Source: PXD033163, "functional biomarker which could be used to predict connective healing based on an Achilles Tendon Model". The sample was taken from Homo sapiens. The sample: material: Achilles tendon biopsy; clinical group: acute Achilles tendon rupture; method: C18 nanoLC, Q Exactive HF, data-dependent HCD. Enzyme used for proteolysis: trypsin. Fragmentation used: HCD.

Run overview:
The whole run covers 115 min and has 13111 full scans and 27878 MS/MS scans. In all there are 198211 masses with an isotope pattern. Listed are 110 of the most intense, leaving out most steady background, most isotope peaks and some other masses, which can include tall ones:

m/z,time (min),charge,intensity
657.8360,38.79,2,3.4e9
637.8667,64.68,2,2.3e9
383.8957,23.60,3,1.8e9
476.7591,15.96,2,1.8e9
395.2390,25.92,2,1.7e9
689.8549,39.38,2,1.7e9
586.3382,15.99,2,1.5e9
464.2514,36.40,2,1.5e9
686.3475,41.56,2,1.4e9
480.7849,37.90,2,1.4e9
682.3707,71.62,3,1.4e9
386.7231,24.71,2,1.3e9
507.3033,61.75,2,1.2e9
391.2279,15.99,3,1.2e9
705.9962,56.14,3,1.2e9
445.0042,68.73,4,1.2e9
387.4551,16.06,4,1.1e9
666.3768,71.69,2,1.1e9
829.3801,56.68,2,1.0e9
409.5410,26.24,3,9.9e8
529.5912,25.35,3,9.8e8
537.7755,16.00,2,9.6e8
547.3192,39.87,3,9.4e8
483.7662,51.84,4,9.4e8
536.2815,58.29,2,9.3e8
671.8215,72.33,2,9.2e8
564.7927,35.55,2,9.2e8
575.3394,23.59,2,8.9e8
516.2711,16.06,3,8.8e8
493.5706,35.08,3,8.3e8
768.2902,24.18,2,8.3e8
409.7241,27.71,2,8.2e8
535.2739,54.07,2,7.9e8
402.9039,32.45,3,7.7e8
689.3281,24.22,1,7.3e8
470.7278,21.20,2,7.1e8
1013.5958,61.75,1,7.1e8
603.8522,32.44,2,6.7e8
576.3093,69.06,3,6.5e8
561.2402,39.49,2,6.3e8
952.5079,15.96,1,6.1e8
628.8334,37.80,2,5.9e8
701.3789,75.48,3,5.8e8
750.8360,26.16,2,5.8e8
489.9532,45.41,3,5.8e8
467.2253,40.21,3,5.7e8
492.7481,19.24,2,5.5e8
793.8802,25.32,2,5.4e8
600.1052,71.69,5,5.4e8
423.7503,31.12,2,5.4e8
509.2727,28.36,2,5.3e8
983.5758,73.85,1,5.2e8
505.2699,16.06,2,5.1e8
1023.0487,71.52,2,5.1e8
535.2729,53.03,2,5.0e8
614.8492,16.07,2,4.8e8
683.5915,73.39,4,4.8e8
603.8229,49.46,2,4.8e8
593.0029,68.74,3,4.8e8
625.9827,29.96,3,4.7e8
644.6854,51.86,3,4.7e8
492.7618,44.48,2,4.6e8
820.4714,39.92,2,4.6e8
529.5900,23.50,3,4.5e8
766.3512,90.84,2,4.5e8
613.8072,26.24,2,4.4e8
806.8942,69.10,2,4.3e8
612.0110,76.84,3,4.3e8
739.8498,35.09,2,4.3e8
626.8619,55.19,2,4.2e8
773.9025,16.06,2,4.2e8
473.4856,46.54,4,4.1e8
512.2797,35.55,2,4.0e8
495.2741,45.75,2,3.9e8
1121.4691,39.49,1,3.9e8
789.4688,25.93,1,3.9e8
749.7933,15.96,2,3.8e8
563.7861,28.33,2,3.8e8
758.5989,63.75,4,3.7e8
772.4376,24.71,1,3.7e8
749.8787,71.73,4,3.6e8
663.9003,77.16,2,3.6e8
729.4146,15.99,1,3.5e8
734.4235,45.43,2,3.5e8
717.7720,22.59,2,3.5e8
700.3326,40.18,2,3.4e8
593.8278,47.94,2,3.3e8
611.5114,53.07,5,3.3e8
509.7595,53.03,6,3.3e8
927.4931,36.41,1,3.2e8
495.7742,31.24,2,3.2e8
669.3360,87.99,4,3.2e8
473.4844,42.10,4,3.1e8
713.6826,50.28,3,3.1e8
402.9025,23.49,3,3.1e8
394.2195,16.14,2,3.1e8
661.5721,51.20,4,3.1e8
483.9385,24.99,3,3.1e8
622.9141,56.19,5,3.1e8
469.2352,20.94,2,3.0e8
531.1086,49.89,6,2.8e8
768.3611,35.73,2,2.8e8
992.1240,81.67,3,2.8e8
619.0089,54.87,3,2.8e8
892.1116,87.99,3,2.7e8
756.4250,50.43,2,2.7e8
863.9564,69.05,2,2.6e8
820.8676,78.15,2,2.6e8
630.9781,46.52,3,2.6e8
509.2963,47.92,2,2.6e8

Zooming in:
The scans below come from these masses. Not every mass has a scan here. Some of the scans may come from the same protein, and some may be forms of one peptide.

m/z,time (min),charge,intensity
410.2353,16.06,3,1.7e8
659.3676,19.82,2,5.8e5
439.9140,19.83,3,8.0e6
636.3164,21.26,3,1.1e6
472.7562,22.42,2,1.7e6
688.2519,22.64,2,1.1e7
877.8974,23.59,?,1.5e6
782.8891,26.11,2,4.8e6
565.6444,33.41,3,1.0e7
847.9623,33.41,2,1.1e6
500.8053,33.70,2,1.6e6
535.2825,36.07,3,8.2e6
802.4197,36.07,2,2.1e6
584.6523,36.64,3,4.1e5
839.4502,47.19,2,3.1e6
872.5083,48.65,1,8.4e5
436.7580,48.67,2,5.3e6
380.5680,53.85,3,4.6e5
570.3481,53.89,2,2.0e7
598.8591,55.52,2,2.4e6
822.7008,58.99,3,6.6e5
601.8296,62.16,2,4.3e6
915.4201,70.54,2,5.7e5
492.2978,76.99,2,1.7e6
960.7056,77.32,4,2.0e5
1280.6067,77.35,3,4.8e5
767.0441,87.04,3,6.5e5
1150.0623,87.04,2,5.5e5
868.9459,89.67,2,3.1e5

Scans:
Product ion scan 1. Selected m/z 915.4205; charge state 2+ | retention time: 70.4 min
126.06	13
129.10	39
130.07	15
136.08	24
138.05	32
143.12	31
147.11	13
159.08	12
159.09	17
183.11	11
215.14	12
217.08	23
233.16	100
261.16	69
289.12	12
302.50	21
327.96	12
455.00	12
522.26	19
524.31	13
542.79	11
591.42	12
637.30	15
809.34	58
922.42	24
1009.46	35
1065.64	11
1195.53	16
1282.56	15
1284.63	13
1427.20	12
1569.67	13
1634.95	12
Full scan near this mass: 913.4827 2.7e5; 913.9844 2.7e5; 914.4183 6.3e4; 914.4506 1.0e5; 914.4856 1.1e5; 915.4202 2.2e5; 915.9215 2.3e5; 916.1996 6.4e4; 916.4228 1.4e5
Explained peaks: 129.10 y1-H2O | 147.11 y1 | 159.08 internal-AS | 159.09 immonium W | 215.14 internal-LT | 217.08 internal-TD | 233.16 a2 | 261.16 b2 | 522.26 y4 | 637.30 y5 | 809.34 y7 | 922.42 y8 | 1009.46 y9 | 1195.53 y10 | 1282.56 y11 | 1569.67 b14
Proposed peptides: {"FLTDASWSIGDDNFNK": "very strong"}
Protein: Collagen alpha-1(XII) chain (COL12A1, Q99715)

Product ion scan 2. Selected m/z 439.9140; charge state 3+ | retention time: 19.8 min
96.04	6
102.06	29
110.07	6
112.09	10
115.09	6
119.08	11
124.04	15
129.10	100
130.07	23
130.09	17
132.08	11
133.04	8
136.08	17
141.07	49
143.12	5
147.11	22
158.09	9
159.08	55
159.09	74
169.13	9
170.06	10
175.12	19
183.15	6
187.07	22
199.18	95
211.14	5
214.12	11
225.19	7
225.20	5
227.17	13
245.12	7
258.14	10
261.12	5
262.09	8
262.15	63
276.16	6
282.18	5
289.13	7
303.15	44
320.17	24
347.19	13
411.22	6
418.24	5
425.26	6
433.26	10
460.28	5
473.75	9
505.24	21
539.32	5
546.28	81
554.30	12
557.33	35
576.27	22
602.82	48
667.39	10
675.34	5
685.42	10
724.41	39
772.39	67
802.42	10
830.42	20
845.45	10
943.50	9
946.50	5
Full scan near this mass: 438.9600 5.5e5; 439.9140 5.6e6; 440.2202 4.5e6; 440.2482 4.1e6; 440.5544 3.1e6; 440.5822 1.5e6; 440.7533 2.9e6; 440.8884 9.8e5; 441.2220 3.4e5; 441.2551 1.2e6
Explained peaks: 102.06 immonium E | 112.09 immonium R-NH3 | 136.08 immonium Y | 158.09 y1-NH3 | 175.12 y1 | 199.18 a2 | 227.17 b2 | 245.12 y2-NH3 | 262.15 y2 | 433.26 internal-IYR | 505.24 y5 | 546.28 y10++ | 576.27 y6 | 602.82 y11++ | 675.34 y7 | 772.39 y8
Proposed peptides: {"IIYRPVAGGESR": "very strong"}
Protein: Collagen alpha-1(XII) chain (COL12A1, Q99715)

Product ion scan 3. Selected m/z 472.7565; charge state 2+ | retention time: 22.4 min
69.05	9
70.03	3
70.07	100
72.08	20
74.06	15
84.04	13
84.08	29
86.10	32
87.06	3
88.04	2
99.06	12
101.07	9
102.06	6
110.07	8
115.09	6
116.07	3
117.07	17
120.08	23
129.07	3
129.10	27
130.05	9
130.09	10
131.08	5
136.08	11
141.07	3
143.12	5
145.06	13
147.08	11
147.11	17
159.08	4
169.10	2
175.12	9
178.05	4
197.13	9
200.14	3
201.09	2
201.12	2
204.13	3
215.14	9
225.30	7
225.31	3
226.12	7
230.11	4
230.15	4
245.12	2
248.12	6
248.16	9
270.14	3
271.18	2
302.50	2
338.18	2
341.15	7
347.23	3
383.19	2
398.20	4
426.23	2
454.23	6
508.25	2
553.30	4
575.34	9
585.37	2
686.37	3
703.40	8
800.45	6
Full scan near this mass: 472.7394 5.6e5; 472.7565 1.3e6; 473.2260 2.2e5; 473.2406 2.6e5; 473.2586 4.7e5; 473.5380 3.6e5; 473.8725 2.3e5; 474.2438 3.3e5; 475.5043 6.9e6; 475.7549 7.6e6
Explained peaks: 70.07 immonium P | 72.08 immonium V | 74.06 immonium T | 84.04 immonium Q-NH3 | 84.08 immonium K-NH3 | 86.10 immonium L/I | 88.04 immonium D | 101.07 immonium Q | 117.07 a2 | 129.10 y1-H2O | 130.09 y1-NH3 | 145.06 b2 | 147.11 y1 | 201.12 internal-VT | 226.12 internal-PQ | 230.15 y2-H2O | 248.16 y2 | 341.15 internal-PQD | 347.23 y3 | 454.23 internal-PQDL | 553.30 internal-PQDLV | 575.34 y5 | 686.37 y6-NH3 | 703.40 y6 | 800.45 y7
Proposed peptides: {"GSPQDLVTK": "very strong"}
Protein: Collagen alpha-1(XII) chain (COL12A1, Q99715)

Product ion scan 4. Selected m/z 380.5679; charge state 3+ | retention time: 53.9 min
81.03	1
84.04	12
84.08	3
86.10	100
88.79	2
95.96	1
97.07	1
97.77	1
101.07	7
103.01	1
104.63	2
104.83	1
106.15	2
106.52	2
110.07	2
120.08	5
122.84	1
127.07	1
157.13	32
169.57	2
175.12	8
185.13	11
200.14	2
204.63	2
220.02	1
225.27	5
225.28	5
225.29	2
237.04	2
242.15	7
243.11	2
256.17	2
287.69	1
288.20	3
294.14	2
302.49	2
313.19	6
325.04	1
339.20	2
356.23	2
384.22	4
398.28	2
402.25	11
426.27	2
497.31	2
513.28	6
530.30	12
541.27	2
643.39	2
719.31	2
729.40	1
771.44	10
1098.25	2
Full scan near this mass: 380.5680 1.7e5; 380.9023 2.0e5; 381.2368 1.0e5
Explained peaks: 84.04 immonium Q-NH3 | 86.10 immonium L/I | 101.07 immonium Q | 157.13 a2 | 175.12 y1 | 185.13 b2 | 242.15 internal-LQ | 243.11 internal-QN | 256.17 b3 | 288.20 y2 | 313.19 internal-ALQ | 398.28 a5 | 402.25 y3 | 426.27 b5 | 497.31 b6 | 513.28 y4-NH3 | 530.30 y4 | 643.39 y5 | 771.44 y7
Proposed peptides: {"ALALGALQNIR": "very strong"}
Protein: Collagen alpha-1(XII) chain (COL12A1, Q99715)

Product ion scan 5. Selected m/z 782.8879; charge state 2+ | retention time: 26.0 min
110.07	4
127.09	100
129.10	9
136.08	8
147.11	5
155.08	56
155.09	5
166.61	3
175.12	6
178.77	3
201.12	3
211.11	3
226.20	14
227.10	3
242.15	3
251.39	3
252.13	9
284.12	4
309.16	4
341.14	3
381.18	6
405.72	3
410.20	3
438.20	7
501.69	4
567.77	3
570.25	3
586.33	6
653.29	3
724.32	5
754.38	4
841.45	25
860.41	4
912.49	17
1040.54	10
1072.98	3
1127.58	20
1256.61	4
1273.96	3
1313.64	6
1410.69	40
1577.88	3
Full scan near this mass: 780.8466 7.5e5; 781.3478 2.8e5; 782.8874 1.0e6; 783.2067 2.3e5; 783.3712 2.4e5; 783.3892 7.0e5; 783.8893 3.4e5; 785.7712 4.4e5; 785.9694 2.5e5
Explained peaks: 127.09 a2 | 155.08 b2 | 175.12 y1 | 252.13 b3 | 284.12 internal-PGE | 309.16 b4 | 381.18 internal-PPGE | 410.20 a5 | 438.20 b5 | 586.33 y6 | 653.29 b8 | 724.32 b9 | 754.38 y17++ | 841.45 y9 | 912.49 y10 | 1040.54 y12 | 1127.58 y13 | 1313.64 y15 | 1410.69 y16
Proposed peptides: {"GPPGESGAAGPTGPIGSR": "very strong"}
Protein: Collagen alpha-2(I) chain (COL1A2, P08123)

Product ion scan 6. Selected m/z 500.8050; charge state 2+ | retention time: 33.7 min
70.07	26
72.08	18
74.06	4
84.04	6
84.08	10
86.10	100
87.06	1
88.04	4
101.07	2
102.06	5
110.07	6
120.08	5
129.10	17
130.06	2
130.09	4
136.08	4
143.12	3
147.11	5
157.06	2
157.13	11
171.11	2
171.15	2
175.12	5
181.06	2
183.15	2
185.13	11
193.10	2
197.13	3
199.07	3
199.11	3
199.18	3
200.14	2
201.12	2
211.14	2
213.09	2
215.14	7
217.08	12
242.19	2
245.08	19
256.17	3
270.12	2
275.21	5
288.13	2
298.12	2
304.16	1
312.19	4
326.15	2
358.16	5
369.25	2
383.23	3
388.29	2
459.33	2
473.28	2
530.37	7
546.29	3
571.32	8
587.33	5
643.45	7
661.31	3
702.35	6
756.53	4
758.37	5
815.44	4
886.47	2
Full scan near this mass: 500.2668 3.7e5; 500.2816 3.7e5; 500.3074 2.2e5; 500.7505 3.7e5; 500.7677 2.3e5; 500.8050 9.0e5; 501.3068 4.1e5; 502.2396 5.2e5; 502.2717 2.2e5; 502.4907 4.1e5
Explained peaks: 84.04 immonium E-H2O | 84.08 immonium K-NH3 | 86.10 immonium L/I | 88.04 a1 | 102.06 immonium E | 129.10 y1-H2O | 130.09 y1-NH3 | 147.11 y1 | 217.08 a2 | 242.19 internal-IK | 245.08 b2 | 256.17 internal-LAA | 275.21 y2 | 358.16 b3 | 369.25 internal-LLAA | 388.29 y3 | 459.33 y4 | 530.37 y5 | 643.45 y6 | 756.53 y7
Proposed peptides: {"DELLAAIKK": "very strong"}
Protein: Collagen alpha-1(XII) chain (COL12A1, Q99715)
Likely also present: LALDNGGLAR, 2+, precursor 500.28. Ions: 175.12 y1 | 185.13 b2 | 473.28 y5 | 587.33 y6 | 702.35 y7 | 815.44 y8 | 886.47 y9

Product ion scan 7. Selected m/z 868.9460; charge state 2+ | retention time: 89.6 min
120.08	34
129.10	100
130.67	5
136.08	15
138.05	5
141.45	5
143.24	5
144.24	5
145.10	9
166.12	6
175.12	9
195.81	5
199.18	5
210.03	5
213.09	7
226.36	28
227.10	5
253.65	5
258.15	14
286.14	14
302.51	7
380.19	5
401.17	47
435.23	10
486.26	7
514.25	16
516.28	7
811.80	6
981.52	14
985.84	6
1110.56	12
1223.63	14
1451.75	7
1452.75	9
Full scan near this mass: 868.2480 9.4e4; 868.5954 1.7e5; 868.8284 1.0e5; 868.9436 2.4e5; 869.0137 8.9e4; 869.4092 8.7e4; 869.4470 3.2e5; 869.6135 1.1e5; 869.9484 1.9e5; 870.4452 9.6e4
Explained peaks: 120.08 immonium F | 129.10 a1 | 136.08 immonium Y | 175.12 y1 | 258.15 a2 | 286.14 b2 | 401.17 b3 | 435.23 y3 | 486.26 a4 | 514.25 b4 | 981.52 y8 | 1110.56 y9 | 1223.63 y10 | 1451.75 y12 | 1452.75 y12 M+1
Proposed peptides: {"(+57.02)-VEDIIEAINTFPYR": "moderate", "VE(+57.02)DIIEAINTFPYR": "very weak"}
Localization is not certain.
Protein: Collagen alpha-1(XII) chain (COL12A1, Q99715), if the peptide is right

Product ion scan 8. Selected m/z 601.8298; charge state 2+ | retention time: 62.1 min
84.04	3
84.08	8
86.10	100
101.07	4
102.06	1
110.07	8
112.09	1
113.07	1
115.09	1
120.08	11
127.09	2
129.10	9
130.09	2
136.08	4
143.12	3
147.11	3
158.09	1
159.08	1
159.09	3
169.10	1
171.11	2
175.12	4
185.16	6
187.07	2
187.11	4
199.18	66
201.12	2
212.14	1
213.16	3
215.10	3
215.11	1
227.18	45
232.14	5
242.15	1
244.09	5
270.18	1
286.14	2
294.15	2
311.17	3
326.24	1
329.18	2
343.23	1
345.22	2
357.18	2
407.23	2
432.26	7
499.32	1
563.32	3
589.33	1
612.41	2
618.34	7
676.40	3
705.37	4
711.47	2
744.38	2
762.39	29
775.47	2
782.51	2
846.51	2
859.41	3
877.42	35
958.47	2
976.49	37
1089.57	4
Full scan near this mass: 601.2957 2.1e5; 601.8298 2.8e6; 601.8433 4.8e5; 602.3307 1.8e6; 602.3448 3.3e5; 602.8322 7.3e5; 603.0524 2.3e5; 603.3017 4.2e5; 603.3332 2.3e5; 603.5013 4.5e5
Explained peaks: 86.10 immonium L/I | 112.09 immonium R-NH3 | 143.12 internal-IG-CO | 158.09 y1-NH3 | 159.09 immonium W | 171.11 internal-IG | 175.12 y1 | 185.16 internal-LV-CO | 187.11 internal-VD-CO | 199.18 a2 | 201.12 internal-SI | 213.16 internal-LV | 215.10 internal-VD | 215.11 y2-NH3 | 227.18 b2 | 232.14 y2 | 326.24 b3 | 345.22 y3 | 432.26 y4 | 618.34 y5 | 705.37 y6 | 744.38 y7-H2O | 762.39 y7 | 859.41 y8-H2O | 877.42 y8 | 958.47 y9-H2O | 976.49 y9 | 1089.57 y10
Proposed peptides: {"LLVDGSWSIGR": "strong", "ILVDGSWSIGR": "very weak"}
The I/L forms fit the peaks equally well.
Protein: Collagen alpha-1(XII) chain (COL12A1, Q99715) (or a close relative)

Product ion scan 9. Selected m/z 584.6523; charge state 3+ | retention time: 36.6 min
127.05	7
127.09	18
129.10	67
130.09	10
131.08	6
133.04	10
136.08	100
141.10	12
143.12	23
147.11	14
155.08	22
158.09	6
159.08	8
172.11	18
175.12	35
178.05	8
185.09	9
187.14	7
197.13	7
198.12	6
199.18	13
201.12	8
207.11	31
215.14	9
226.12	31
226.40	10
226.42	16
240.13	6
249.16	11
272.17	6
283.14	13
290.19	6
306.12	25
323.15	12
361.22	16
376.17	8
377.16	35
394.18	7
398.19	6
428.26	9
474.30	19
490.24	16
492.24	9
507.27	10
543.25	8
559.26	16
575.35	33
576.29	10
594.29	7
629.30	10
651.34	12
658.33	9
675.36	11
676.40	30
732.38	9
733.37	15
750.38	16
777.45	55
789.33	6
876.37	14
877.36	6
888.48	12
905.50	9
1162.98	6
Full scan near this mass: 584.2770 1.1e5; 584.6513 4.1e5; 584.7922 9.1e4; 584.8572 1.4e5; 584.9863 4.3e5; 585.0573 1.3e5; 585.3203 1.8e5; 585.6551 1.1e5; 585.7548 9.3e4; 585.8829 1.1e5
Explained peaks: 127.09 internal-GP-CO | 155.08 internal-GP | 158.09 y1-NH3 | 172.11 y3-H2O++ | 175.12 y1 | 187.14 internal-TL-CO | 197.13 internal-TL-H2O | 198.12 internal-PQ-CO | 201.12 internal-LS | 215.14 internal-TL | 226.12 internal-PQ | 283.14 internal-GPQ | 306.12 b2-NH3 | 323.15 b2 | 361.22 y3 | 376.17 b3-H2O | 377.16 b3-NH3 | 394.18 b3 | 474.30 y4 | 490.24 b4-NH3 | 507.27 b4 | 575.35 y5 | 576.29 b5-H2O | 594.29 b5 | 675.36 b6-H2O | 676.40 y6 | 732.38 b7-H2O | 733.37 b7-NH3 | 750.38 b7 | 777.45 y7 | 888.48 y8-NH3 | 905.50 y8
Proposed peptides: {"QH(+57.02)ALSVGPQTTTLSVR": "weak", "(+57.02)-QHALSVGPQTTTLSVR": "very weak"}
Localization is not certain.
Protein: Collagen alpha-1(XII) chain (COL12A1, Q99715), if the peptide is right

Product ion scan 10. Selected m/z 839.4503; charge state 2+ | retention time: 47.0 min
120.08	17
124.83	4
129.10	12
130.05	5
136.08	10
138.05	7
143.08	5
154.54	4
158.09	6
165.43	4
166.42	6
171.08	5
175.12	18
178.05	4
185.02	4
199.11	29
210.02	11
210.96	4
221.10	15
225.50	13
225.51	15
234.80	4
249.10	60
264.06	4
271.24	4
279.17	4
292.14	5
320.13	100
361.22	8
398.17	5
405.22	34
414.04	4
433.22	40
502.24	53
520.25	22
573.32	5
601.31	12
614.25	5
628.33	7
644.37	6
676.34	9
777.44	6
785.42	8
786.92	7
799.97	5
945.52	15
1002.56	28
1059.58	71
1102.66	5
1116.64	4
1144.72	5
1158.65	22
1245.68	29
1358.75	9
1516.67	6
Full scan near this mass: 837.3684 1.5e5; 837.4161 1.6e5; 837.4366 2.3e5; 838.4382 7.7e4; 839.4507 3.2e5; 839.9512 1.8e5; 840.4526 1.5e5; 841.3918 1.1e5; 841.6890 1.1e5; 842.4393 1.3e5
Explained peaks: 158.09 y1-NH3 | 175.12 y1 | 221.10 a2 | 249.10 b2 | 292.14 a3 | 320.13 b3 | 361.22 y3 | 405.22 a4 | 433.22 b4 | 502.24 b5-H2O | 520.25 b5 | 601.31 b6-H2O | 676.34 b7 | 777.44 y7 | 1002.56 y9 | 1059.58 y10 | 1158.65 y11 | 1245.68 y12 | 1358.75 y13
Proposed peptides: {"(-17.03)-QHALSVGPQTTTLSVR": "very strong"}
Protein: Collagen alpha-1(XII) chain (COL12A1, Q99715)

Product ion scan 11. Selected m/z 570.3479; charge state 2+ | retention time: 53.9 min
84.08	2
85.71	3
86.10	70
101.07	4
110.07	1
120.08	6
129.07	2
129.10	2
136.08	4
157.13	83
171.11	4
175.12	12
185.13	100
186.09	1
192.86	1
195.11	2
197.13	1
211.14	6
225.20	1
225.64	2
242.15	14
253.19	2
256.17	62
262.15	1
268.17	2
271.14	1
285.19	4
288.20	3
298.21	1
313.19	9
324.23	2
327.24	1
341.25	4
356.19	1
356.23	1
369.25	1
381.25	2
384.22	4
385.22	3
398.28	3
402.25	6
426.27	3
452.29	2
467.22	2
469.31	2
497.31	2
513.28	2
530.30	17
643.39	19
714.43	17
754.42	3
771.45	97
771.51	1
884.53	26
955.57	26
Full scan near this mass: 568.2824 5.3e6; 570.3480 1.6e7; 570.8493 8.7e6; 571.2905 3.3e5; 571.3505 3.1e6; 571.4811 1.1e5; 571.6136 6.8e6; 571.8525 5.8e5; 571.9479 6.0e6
The same neutral mass as scan 4, in a different charge state and at about the same time. Shared peaks include that scan's b5, b6, y1, y2, y3, y4, y5 and y7.
Explained peaks: 86.10 immonium L/I | 101.07 immonium Q | 129.07 internal-GA | 157.13 a2 | 171.11 internal-LG | 175.12 y1 | 185.13 b2 | 242.15 internal-LQ | 256.17 b3 | 288.20 y2 | 298.21 internal-LAL | 313.19 internal-ALQ | 341.25 a4 | 356.19 internal-LQN | 369.25 b4 | 385.22 y3-NH3 | 398.28 a5 | 402.25 y3 | 426.27 b5 | 469.31 a6 | 497.31 b6 | 513.28 y4-NH3 | 530.30 y4 | 643.39 y5 | 714.43 y6 | 754.42 y7-NH3 | 771.45 y7 | 884.53 y8 | 955.57 y9
Proposed peptides: {"ALALGALQNIR": "very strong"}
Protein: Collagen alpha-1(XII) chain (COL12A1, Q99715)

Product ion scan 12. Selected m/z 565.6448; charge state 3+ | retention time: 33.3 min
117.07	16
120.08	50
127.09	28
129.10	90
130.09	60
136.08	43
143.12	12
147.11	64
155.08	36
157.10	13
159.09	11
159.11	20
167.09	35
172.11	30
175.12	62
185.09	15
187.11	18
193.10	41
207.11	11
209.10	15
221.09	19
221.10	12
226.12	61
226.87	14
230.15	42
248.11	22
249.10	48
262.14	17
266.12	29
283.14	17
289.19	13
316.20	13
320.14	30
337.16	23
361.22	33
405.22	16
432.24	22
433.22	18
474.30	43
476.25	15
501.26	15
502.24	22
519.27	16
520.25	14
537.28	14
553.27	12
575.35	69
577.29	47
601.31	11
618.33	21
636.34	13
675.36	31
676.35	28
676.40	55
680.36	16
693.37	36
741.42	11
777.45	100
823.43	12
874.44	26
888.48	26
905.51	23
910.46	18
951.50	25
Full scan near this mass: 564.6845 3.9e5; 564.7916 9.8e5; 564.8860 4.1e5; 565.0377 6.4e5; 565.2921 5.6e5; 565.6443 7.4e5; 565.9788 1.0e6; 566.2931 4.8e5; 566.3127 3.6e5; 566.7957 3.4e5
Relative to scan 10, the neutral mass is about 17.03 Da heavier. The peaks in common include that scan's y1, y3 and y7. Shifted by that mass: that scan's b2 to 266.12, b3 to 337.16, b5 to 537.28, b7 to 693.37.
Explained peaks: 127.09 internal-GP-CO | 129.10 internal-VG-CO | 155.08 internal-GP | 157.10 internal-VG | 159.11 internal-SV-CO | 172.11 y3-H2O++ | 175.12 y1 | 187.11 internal-SV | 209.10 internal-HA | 226.12 internal-PQ | 248.11 b2-H2O | 249.10 b2-NH3 | 266.12 b2 | 283.14 internal-GPQ | 320.14 b3-NH3 | 337.16 b3 | 361.22 y3 | 432.24 b4-H2O | 433.22 b4-NH3 | 474.30 y4 | 501.26 b10-H2O++ | 519.27 b5-H2O | 520.25 b5-NH3 | 537.28 b5 | 575.35 y5 | 618.33 b6-H2O | 636.34 b6 | 675.36 b7-H2O | 676.40 y6 | 693.37 b7 | 777.45 y7 | 888.48 y8-NH3 | 905.51 y8
Proposed peptides: {"QHALSVGPQTTTLSVR": "very strong"}
Protein: Collagen alpha-1(XII) chain (COL12A1, Q99715)

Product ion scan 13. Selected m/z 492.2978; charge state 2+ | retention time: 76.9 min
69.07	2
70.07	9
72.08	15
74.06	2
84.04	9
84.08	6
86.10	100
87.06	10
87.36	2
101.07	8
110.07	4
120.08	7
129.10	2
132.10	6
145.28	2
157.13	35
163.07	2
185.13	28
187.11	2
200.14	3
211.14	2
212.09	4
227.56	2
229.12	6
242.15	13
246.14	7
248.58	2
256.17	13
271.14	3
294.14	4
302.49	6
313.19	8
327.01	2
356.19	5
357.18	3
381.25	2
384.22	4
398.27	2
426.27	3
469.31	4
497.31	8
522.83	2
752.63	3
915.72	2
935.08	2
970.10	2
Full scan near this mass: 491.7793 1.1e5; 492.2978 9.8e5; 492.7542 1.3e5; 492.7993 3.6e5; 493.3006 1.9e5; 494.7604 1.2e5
Against scan 11, the neutral mass is about 156.10 Da lighter. The peaks in common include that scan's b2, b3, b5 and b6. Moved by the same mass: scan 11's y2 to 132.10 (y1 here), y3 to 246.14 (y2 here).
Explained peaks: 84.04 immonium Q-NH3 | 86.10 immonium L/I | 87.06 immonium N | 101.07 immonium Q | 132.10 y1 | 157.13 a2 | 185.13 b2 | 229.12 y2-NH3 | 242.15 internal-LQ | 246.14 y2 | 256.17 b3 | 313.19 internal-ALQ | 356.19 y3-H2O | 357.18 y3-NH3 | 398.27 a5 | 426.27 b5 | 469.31 a6 | 497.31 b6
Proposed peptides: {"ALALGALQNI": "very strong"}
Protein: Collagen alpha-1(XII) chain (COL12A1, Q99715)

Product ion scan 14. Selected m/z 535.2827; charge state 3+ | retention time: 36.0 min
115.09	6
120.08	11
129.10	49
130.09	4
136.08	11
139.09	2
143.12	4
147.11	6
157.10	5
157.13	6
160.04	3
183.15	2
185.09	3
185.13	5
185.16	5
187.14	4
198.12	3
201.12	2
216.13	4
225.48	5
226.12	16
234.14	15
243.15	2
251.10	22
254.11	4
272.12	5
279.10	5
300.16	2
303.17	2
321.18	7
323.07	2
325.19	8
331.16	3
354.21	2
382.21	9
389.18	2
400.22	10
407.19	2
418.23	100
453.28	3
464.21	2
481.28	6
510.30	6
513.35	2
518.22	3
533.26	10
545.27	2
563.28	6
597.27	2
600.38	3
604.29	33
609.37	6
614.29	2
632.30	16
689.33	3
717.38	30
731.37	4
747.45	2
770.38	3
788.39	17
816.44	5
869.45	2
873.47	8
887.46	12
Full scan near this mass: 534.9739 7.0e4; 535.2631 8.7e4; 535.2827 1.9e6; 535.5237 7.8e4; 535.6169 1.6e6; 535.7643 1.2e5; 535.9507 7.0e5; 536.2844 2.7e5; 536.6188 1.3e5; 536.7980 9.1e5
Explained peaks: 129.10 y1-H2O | 130.09 y1-NH3 | 136.08 immonium Y | 147.11 y1 | 157.10 internal-VG | 157.13 internal-IA-CO | 185.09 internal-PS | 185.13 internal-IA | 198.12 internal-PQ-CO | 216.13 y2-H2O | 226.12 internal-PQ | 234.14 y2 | 251.10 a2 | 254.11 internal-PSS-H2O | 272.12 internal-PSS | 279.10 b2 | 300.16 internal-IAD | 303.17 y3-H2O | 321.18 y3 | 325.19 internal-PQV | 354.21 internal-KPQ | 382.21 internal-PQVG | 389.18 b3-H2O | 400.22 y4-H2O | 407.19 b3 | 418.23 y4 | 453.28 internal-KPQV | 481.28 internal-PQVGV | 533.26 y5 | 604.29 y6 | 614.29 b5-H2O | 632.30 b5 | 717.38 y7 | 731.37 b6 | 770.38 b7-H2O | 788.39 b7 | 816.44 y8 | 869.45 b8-H2O | 873.47 y9 | 887.46 b8
Proposed peptides: {"DYKPQVGVIADPSSK": "very strong"}
Protein: Collagen alpha-1(XII) chain (COL12A1, Q99715)

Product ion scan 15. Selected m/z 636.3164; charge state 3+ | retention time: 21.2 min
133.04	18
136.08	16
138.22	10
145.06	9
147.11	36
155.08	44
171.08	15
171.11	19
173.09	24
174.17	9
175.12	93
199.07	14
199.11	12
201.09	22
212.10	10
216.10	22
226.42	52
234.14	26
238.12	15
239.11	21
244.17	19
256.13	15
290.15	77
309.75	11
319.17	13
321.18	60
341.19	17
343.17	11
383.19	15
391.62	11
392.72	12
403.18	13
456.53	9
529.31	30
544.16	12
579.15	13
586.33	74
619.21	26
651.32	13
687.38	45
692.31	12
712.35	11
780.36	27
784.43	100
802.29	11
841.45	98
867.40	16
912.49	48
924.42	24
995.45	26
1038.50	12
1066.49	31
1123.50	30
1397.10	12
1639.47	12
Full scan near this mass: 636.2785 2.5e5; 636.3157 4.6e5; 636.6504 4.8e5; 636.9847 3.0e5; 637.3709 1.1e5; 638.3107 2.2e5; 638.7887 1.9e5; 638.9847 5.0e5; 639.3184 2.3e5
Relative to scan 5, the neutral mass is about 342.17 Da heavier. The peaks in common include that scan's y1, y6, y9 and y10. Moved by the same mass: scan 5's b4 to 651.32 (b7 here), b5 to 780.36 (b8 here), b8 to 995.45 (b11 here), b9 to 1066.49 (b12 here).
Explained peaks: 145.06 internal-SG | 155.08 internal-GP | 171.11 internal-IG | 175.12 y1 | 199.11 internal-PT | 216.10 internal-SGA | 238.12 internal-GPT-H2O | 256.13 internal-GPT | 319.17 y3 | 343.17 b3 | 392.72 y8++ | 529.31 y5 | 586.33 y6 | 651.32 b7 | 687.38 y7 | 780.36 b8 | 784.43 y8 | 841.45 y9 | 867.40 b9 | 912.49 y10 | 924.42 b10 | 995.45 b11 | 1066.49 b12 | 1123.50 b13
Proposed peptides: {"GERGPPGESGAAGPTGPIGSR": "very strong"}
Protein: Collagen alpha-2(I) chain (COL1A2, P08123)

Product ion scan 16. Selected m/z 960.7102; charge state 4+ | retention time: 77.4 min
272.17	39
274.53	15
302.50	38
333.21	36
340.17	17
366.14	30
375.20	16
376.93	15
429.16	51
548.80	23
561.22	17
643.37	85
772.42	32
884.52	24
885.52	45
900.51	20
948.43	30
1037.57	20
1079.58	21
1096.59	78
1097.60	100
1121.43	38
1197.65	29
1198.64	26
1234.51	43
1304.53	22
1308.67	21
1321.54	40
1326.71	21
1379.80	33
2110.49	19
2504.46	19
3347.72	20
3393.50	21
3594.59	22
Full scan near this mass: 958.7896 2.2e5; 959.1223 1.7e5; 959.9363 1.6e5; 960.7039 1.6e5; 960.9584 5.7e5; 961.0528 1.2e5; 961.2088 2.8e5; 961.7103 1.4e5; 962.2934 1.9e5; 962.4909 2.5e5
Explained peaks: 333.21 y3 | 375.20 internal-FVQ | 429.16 internal-PDTD | 548.80 y11++ | 561.22 b10++ | 643.37 y7 | 772.42 y8 | 1079.58 y11-NH3 | 1096.59 y11 | 1097.60 y11 M+1 | 1121.43 b10 | 1197.65 y12 | 1234.51 b11 | 1308.67 y13-NH3 | 1321.54 b12 | 3594.59 b34
Proposed peptides: {"(+57.02)-GSETSHC(+57.02)FTGLSPDTDYGVTVFVQTPNLEGPGVSVK": "very weak", "GSETSH(+57.02)C(+57.02)FTGLSPDTDYGVTVFVQTPNLEGPGVSVK": "very weak"}
Localization is not certain.
Protein: Collagen alpha-1(XII) chain (COL12A1, Q99715), if the peptide is right

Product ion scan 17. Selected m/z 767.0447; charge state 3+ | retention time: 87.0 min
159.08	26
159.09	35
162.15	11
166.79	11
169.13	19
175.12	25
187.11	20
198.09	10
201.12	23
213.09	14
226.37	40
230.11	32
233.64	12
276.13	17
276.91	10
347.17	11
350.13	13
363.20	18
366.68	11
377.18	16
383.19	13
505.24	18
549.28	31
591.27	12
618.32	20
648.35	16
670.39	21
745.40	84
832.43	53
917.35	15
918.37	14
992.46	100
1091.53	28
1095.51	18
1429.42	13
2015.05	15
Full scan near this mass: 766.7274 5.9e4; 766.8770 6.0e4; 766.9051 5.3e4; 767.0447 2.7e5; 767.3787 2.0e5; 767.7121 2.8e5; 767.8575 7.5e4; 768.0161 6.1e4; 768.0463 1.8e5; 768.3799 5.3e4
Explained peaks: 159.08 b2 | 159.09 immonium W | 175.12 y1 | 230.11 b3 | 276.13 internal-FQ | 347.17 internal-AFQ | 350.13 internal-SFD | 363.20 y3 | 377.18 b4 | 505.24 b5 | 549.28 y4 | 618.32 b6 | 648.35 y5 | 745.40 y6 | 832.43 y7 | 992.46 y8 | 1091.53 y9 | 1095.51 b10
Proposed peptides: {"SAAFQIQSFDIVC(+57.02)SPVWTSR": "very strong"}
Protein: Collagen alpha-1(XII) chain (COL12A1, Q99715)

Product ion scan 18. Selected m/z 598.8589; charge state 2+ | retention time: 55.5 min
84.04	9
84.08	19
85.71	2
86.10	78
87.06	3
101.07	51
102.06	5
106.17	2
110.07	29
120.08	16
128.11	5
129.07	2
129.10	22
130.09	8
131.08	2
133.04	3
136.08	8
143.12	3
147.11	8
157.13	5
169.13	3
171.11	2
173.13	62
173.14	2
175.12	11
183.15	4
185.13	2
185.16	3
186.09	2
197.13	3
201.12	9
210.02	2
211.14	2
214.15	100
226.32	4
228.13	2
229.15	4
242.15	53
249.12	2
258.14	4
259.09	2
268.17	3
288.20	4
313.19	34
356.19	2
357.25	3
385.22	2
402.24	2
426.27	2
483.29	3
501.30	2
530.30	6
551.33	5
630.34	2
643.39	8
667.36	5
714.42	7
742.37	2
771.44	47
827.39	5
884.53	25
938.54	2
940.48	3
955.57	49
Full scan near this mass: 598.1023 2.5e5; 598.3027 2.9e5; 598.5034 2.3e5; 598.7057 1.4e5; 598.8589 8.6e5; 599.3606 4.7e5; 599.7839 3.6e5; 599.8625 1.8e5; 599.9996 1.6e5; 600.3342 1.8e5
Relative to scan 4, this peptide measures about 57.02 Da heavier. The peaks in common include scan 4's y1, y2, y3, y4, y5 and y7. Moved by the same mass: that scan's b2 to 242.15, b3 to 313.19, b5 to 483.29.
Explained peaks: 84.04 immonium Q-NH3 | 86.10 immonium L/I | 87.06 immonium N | 101.07 a1 | 129.07 b1 | 143.12 internal-LG-CO | 157.13 internal-LA-CO | 171.11 internal-LG | 175.12 y1 | 185.13 internal-LA | 214.15 a2 | 228.13 internal-NI | 242.15 b2 | 288.20 y2 | 313.19 b3 | 356.19 internal-LQN | 385.22 y3-NH3 | 402.24 y3 | 426.27 b4 | 483.29 b5 | 530.30 y4 | 643.39 y5 | 714.42 y6 | 771.44 y7 | 884.53 y8 | 938.54 y9-NH3 | 955.57 y9
Proposed peptides: {"(+57.02)-ALALGALQNIR": "moderate"}
Protein: Collagen alpha-1(XII) chain (COL12A1, Q99715), if the peptide is right

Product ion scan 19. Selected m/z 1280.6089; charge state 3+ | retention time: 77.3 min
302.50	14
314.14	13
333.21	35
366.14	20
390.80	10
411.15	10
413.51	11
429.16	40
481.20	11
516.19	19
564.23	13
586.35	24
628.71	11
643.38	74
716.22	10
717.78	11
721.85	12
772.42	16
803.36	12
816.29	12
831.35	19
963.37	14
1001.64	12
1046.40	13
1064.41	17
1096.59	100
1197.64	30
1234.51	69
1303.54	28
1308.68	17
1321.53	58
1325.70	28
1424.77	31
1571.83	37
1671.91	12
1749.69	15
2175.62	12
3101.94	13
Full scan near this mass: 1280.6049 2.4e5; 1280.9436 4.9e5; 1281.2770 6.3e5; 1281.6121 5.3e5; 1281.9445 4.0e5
Explained peaks: 314.14 internal-PDT | 333.21 y3 | 429.16 internal-PDTD | 586.35 y6 | 643.38 y7 | 772.42 y8 | 816.29 b7 | 963.37 b8 | 1046.40 b9-H2O | 1064.41 b9 | 1096.59 y11 | 1197.64 y12 | 1234.51 b11 | 1303.54 b12-H2O | 1308.68 y13-NH3 | 1321.53 b12 | 1325.70 y13 | 1424.77 y14 | 1571.83 y15 | 1749.69 b16
Proposed peptides: {"GSETSH(+57.02)C(+57.02)FTGLSPDTDYGVTVFVQTPNLEGPGVSVK": "very weak", "(+57.02)-GSETSHC(+57.02)FTGLSPDTDYGVTVFVQTPNLEGPGVSVK": "very weak"}
Localization is not certain.
Protein: Collagen alpha-1(XII) chain (COL12A1, Q99715), if the peptide is right

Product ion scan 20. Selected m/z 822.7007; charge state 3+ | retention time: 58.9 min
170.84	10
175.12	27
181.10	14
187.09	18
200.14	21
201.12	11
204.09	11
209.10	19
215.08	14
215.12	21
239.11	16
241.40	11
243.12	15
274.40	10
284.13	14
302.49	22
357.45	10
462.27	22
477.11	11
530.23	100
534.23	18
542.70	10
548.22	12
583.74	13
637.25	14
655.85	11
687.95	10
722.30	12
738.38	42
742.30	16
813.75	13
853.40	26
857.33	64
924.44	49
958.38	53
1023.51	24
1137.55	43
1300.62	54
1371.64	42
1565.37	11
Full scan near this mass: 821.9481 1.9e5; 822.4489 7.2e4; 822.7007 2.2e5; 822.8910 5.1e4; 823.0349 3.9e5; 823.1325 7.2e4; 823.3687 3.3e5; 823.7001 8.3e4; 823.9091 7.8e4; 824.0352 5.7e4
Explained peaks: 175.12 y1 | 201.12 internal-SL | 209.10 internal-HA | 239.11 internal-TH | 243.12 b2-H2O | 462.27 y4 | 530.23 b5 | 548.22 b10++ | 583.74 b11++ | 722.30 b13++ | 738.38 y6 | 742.30 b7 | 853.40 y7 | 857.33 b8 | 924.44 y8 | 958.38 b9 | 1023.51 y9 | 1137.55 y10 | 1300.62 y11 | 1371.64 y12
Proposed peptides: {"M(+15.99)IATD(-18.01)PDDTHAYNVADFESLSR": "very weak", "M(+15.99)IAT(-18.01)DPDDTHAYNVADFESLSR": "very weak", "M(+15.99)IATDPD(-18.01)DTHAYNVADFESLSR": "very weak", "M(+15.99)IATDPDD(-18.01)THAYNVADFESLSR": "very weak"}
Localization is not certain.
Protein: Collagen alpha-1(XII) chain (COL12A1, Q99715), if the peptide is right

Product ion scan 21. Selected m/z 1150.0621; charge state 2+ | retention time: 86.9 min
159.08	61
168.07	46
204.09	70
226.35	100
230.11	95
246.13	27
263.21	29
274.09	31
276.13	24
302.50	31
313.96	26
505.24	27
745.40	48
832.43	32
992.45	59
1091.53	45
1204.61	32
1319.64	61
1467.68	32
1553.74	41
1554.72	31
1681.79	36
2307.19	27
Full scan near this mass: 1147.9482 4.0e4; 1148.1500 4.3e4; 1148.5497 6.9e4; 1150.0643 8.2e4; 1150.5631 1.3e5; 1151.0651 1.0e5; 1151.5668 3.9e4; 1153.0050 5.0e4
Same neutral mass as scan 17, in a different charge state and at about the same time. The peaks in common include scan 17's b2, b3, b5, y6, y7, y8 and y9.
Explained peaks: 159.08 b2 | 230.11 b3 | 276.13 internal-FQ | 505.24 b5 | 745.40 y6 | 832.43 y7 | 992.45 y8 | 1091.53 y9 | 1204.61 y10 | 1319.64 y11 | 1467.68 b13 | 1553.74 y13 | 1554.72 b14 | 1681.79 y14
Proposed peptides: {"SAAFQIQSFDIVC(+57.02)SPVWTSR": "very strong"}
Protein: Collagen alpha-1(XII) chain (COL12A1, Q99715)

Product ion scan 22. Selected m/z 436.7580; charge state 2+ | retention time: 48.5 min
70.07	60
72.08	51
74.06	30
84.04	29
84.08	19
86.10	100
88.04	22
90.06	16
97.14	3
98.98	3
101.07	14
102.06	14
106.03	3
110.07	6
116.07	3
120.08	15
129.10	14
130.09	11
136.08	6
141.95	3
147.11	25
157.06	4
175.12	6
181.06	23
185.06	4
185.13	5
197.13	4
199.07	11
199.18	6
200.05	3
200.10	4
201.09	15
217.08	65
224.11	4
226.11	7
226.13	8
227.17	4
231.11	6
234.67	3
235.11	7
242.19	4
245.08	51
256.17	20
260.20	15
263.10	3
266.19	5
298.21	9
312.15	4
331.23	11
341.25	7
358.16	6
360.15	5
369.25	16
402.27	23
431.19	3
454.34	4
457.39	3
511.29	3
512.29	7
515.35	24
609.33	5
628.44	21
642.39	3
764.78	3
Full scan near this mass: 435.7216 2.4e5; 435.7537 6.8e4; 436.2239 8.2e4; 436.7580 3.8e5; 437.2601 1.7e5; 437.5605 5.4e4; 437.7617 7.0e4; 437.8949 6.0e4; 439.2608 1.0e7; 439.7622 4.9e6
Compared with scan 6, the neutral mass is about 128.09 Da lighter. Shared peaks include that scan's b2, b3 and y1. Shifted by that mass: that scan's y3 to 260.20 (y2 here), y4 to 331.23 (y3 here), y5 to 402.27 (y4 here), y6 to 515.35 (y5 here), y7 to 628.44 (y6 here).
Explained peaks: 84.04 immonium E-H2O | 84.08 immonium K-NH3 | 86.10 immonium L/I | 88.04 a1 | 102.06 immonium E | 129.10 y1-H2O | 130.09 y1-NH3 | 147.11 y1 | 185.13 internal-LA | 199.18 internal-LL-CO | 217.08 a2 | 227.17 internal-LL | 242.19 y2-H2O | 245.08 b2 | 256.17 internal-LAA | 260.20 y2 | 298.21 internal-LLA | 331.23 y3 | 358.16 b3 | 369.25 internal-LLAA | 402.27 y4 | 515.35 y5 | 628.44 y6
Proposed peptides: {"DELLAAIK": "very strong"}
Protein: Collagen alpha-1(XII) chain (COL12A1, Q99715)

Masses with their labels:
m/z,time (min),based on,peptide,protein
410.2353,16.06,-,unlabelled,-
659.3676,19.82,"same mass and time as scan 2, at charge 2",IIYRPVAGGESR,COL12A1
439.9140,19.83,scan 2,IIYRPVAGGESR,COL12A1
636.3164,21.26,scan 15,GERGPPGESGAAGPTGPIGSR,COL1A2
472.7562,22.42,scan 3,GSPQDLVTK,COL12A1
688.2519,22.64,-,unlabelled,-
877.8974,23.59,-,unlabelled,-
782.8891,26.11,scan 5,GPPGESGAAGPTGPIGSR,COL1A2
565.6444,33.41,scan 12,QHALSVGPQTTTLSVR,COL12A1
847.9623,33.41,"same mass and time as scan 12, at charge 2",QHALSVGPQTTTLSVR,COL12A1
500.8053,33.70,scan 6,DELLAAIKK,COL12A1
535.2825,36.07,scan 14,DYKPQVGVIADPSSK,COL12A1
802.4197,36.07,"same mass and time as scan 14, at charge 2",DYKPQVGVIADPSSK,COL12A1
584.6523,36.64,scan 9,QH(+57.02)ALSVGPQTTTLSVR (uncertain),"COL12A1, if the peptide is right"
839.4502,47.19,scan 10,(-17.03)-QHALSVGPQTTTLSVR,COL12A1
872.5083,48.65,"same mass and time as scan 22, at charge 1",DELLAAIK,COL12A1
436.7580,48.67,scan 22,DELLAAIK,COL12A1
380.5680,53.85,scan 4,ALALGALQNIR,COL12A1
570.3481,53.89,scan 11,ALALGALQNIR,COL12A1
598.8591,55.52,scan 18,(+57.02)-ALALGALQNIR (uncertain),"COL12A1, if the peptide is right"
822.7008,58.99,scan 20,M(+15.99)IATD(-18.01)PDDTHAYNVADFESLSR (only a guess),"COL12A1, if the peptide is right"
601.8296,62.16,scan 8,LLVDGSWSIGR,COL12A1 (or a close relative)
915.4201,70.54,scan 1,FLTDASWSIGDDNFNK,COL12A1
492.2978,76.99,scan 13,ALALGALQNI,COL12A1
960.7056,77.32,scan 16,(+57.02)-GSETSHC(+57.02)FTGLSPDTDYGVTVFVQTPNLEGPGVSVK (only a guess),"COL12A1, if the peptide is right"
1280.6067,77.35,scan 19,GSETSH(+57.02)C(+57.02)FTGLSPDTDYGVTVFVQTPNLEGPGVSVK (only a guess),"COL12A1, if the peptide is right"
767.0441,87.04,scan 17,SAAFQIQSFDIVC(+57.02)SPVWTSR,COL12A1
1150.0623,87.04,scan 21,SAAFQIQSFDIVC(+57.02)SPVWTSR,COL12A1
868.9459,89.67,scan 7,(+57.02)-VEDIIEAINTFPYR (uncertain),"COL12A1, if the peptide is right"

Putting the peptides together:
- Scans 1, 2, 3, 4, 6, 8, 10, 11, 12, 13, 14, 17, 21 and 22: 11 peptides of Collagen alpha-1(XII) chain (COL12A1, Q99715). These scans cover residues 201-209, 377-392, 755-766, 906-914, 1202-1212, 2326-2341, 2385-2395, 2603-2617 and 2698-2717 of its 3063 residues. 1 of the peptides could also come from a close relative. Scans 7, 9, 16, 18, 19 and 20 may belong here too.
- Scans 5 and 15: 2 peptides of Collagen alpha-2(I) chain (COL1A2, P08123). These scans cover residues 589-609 of its 1366 residues.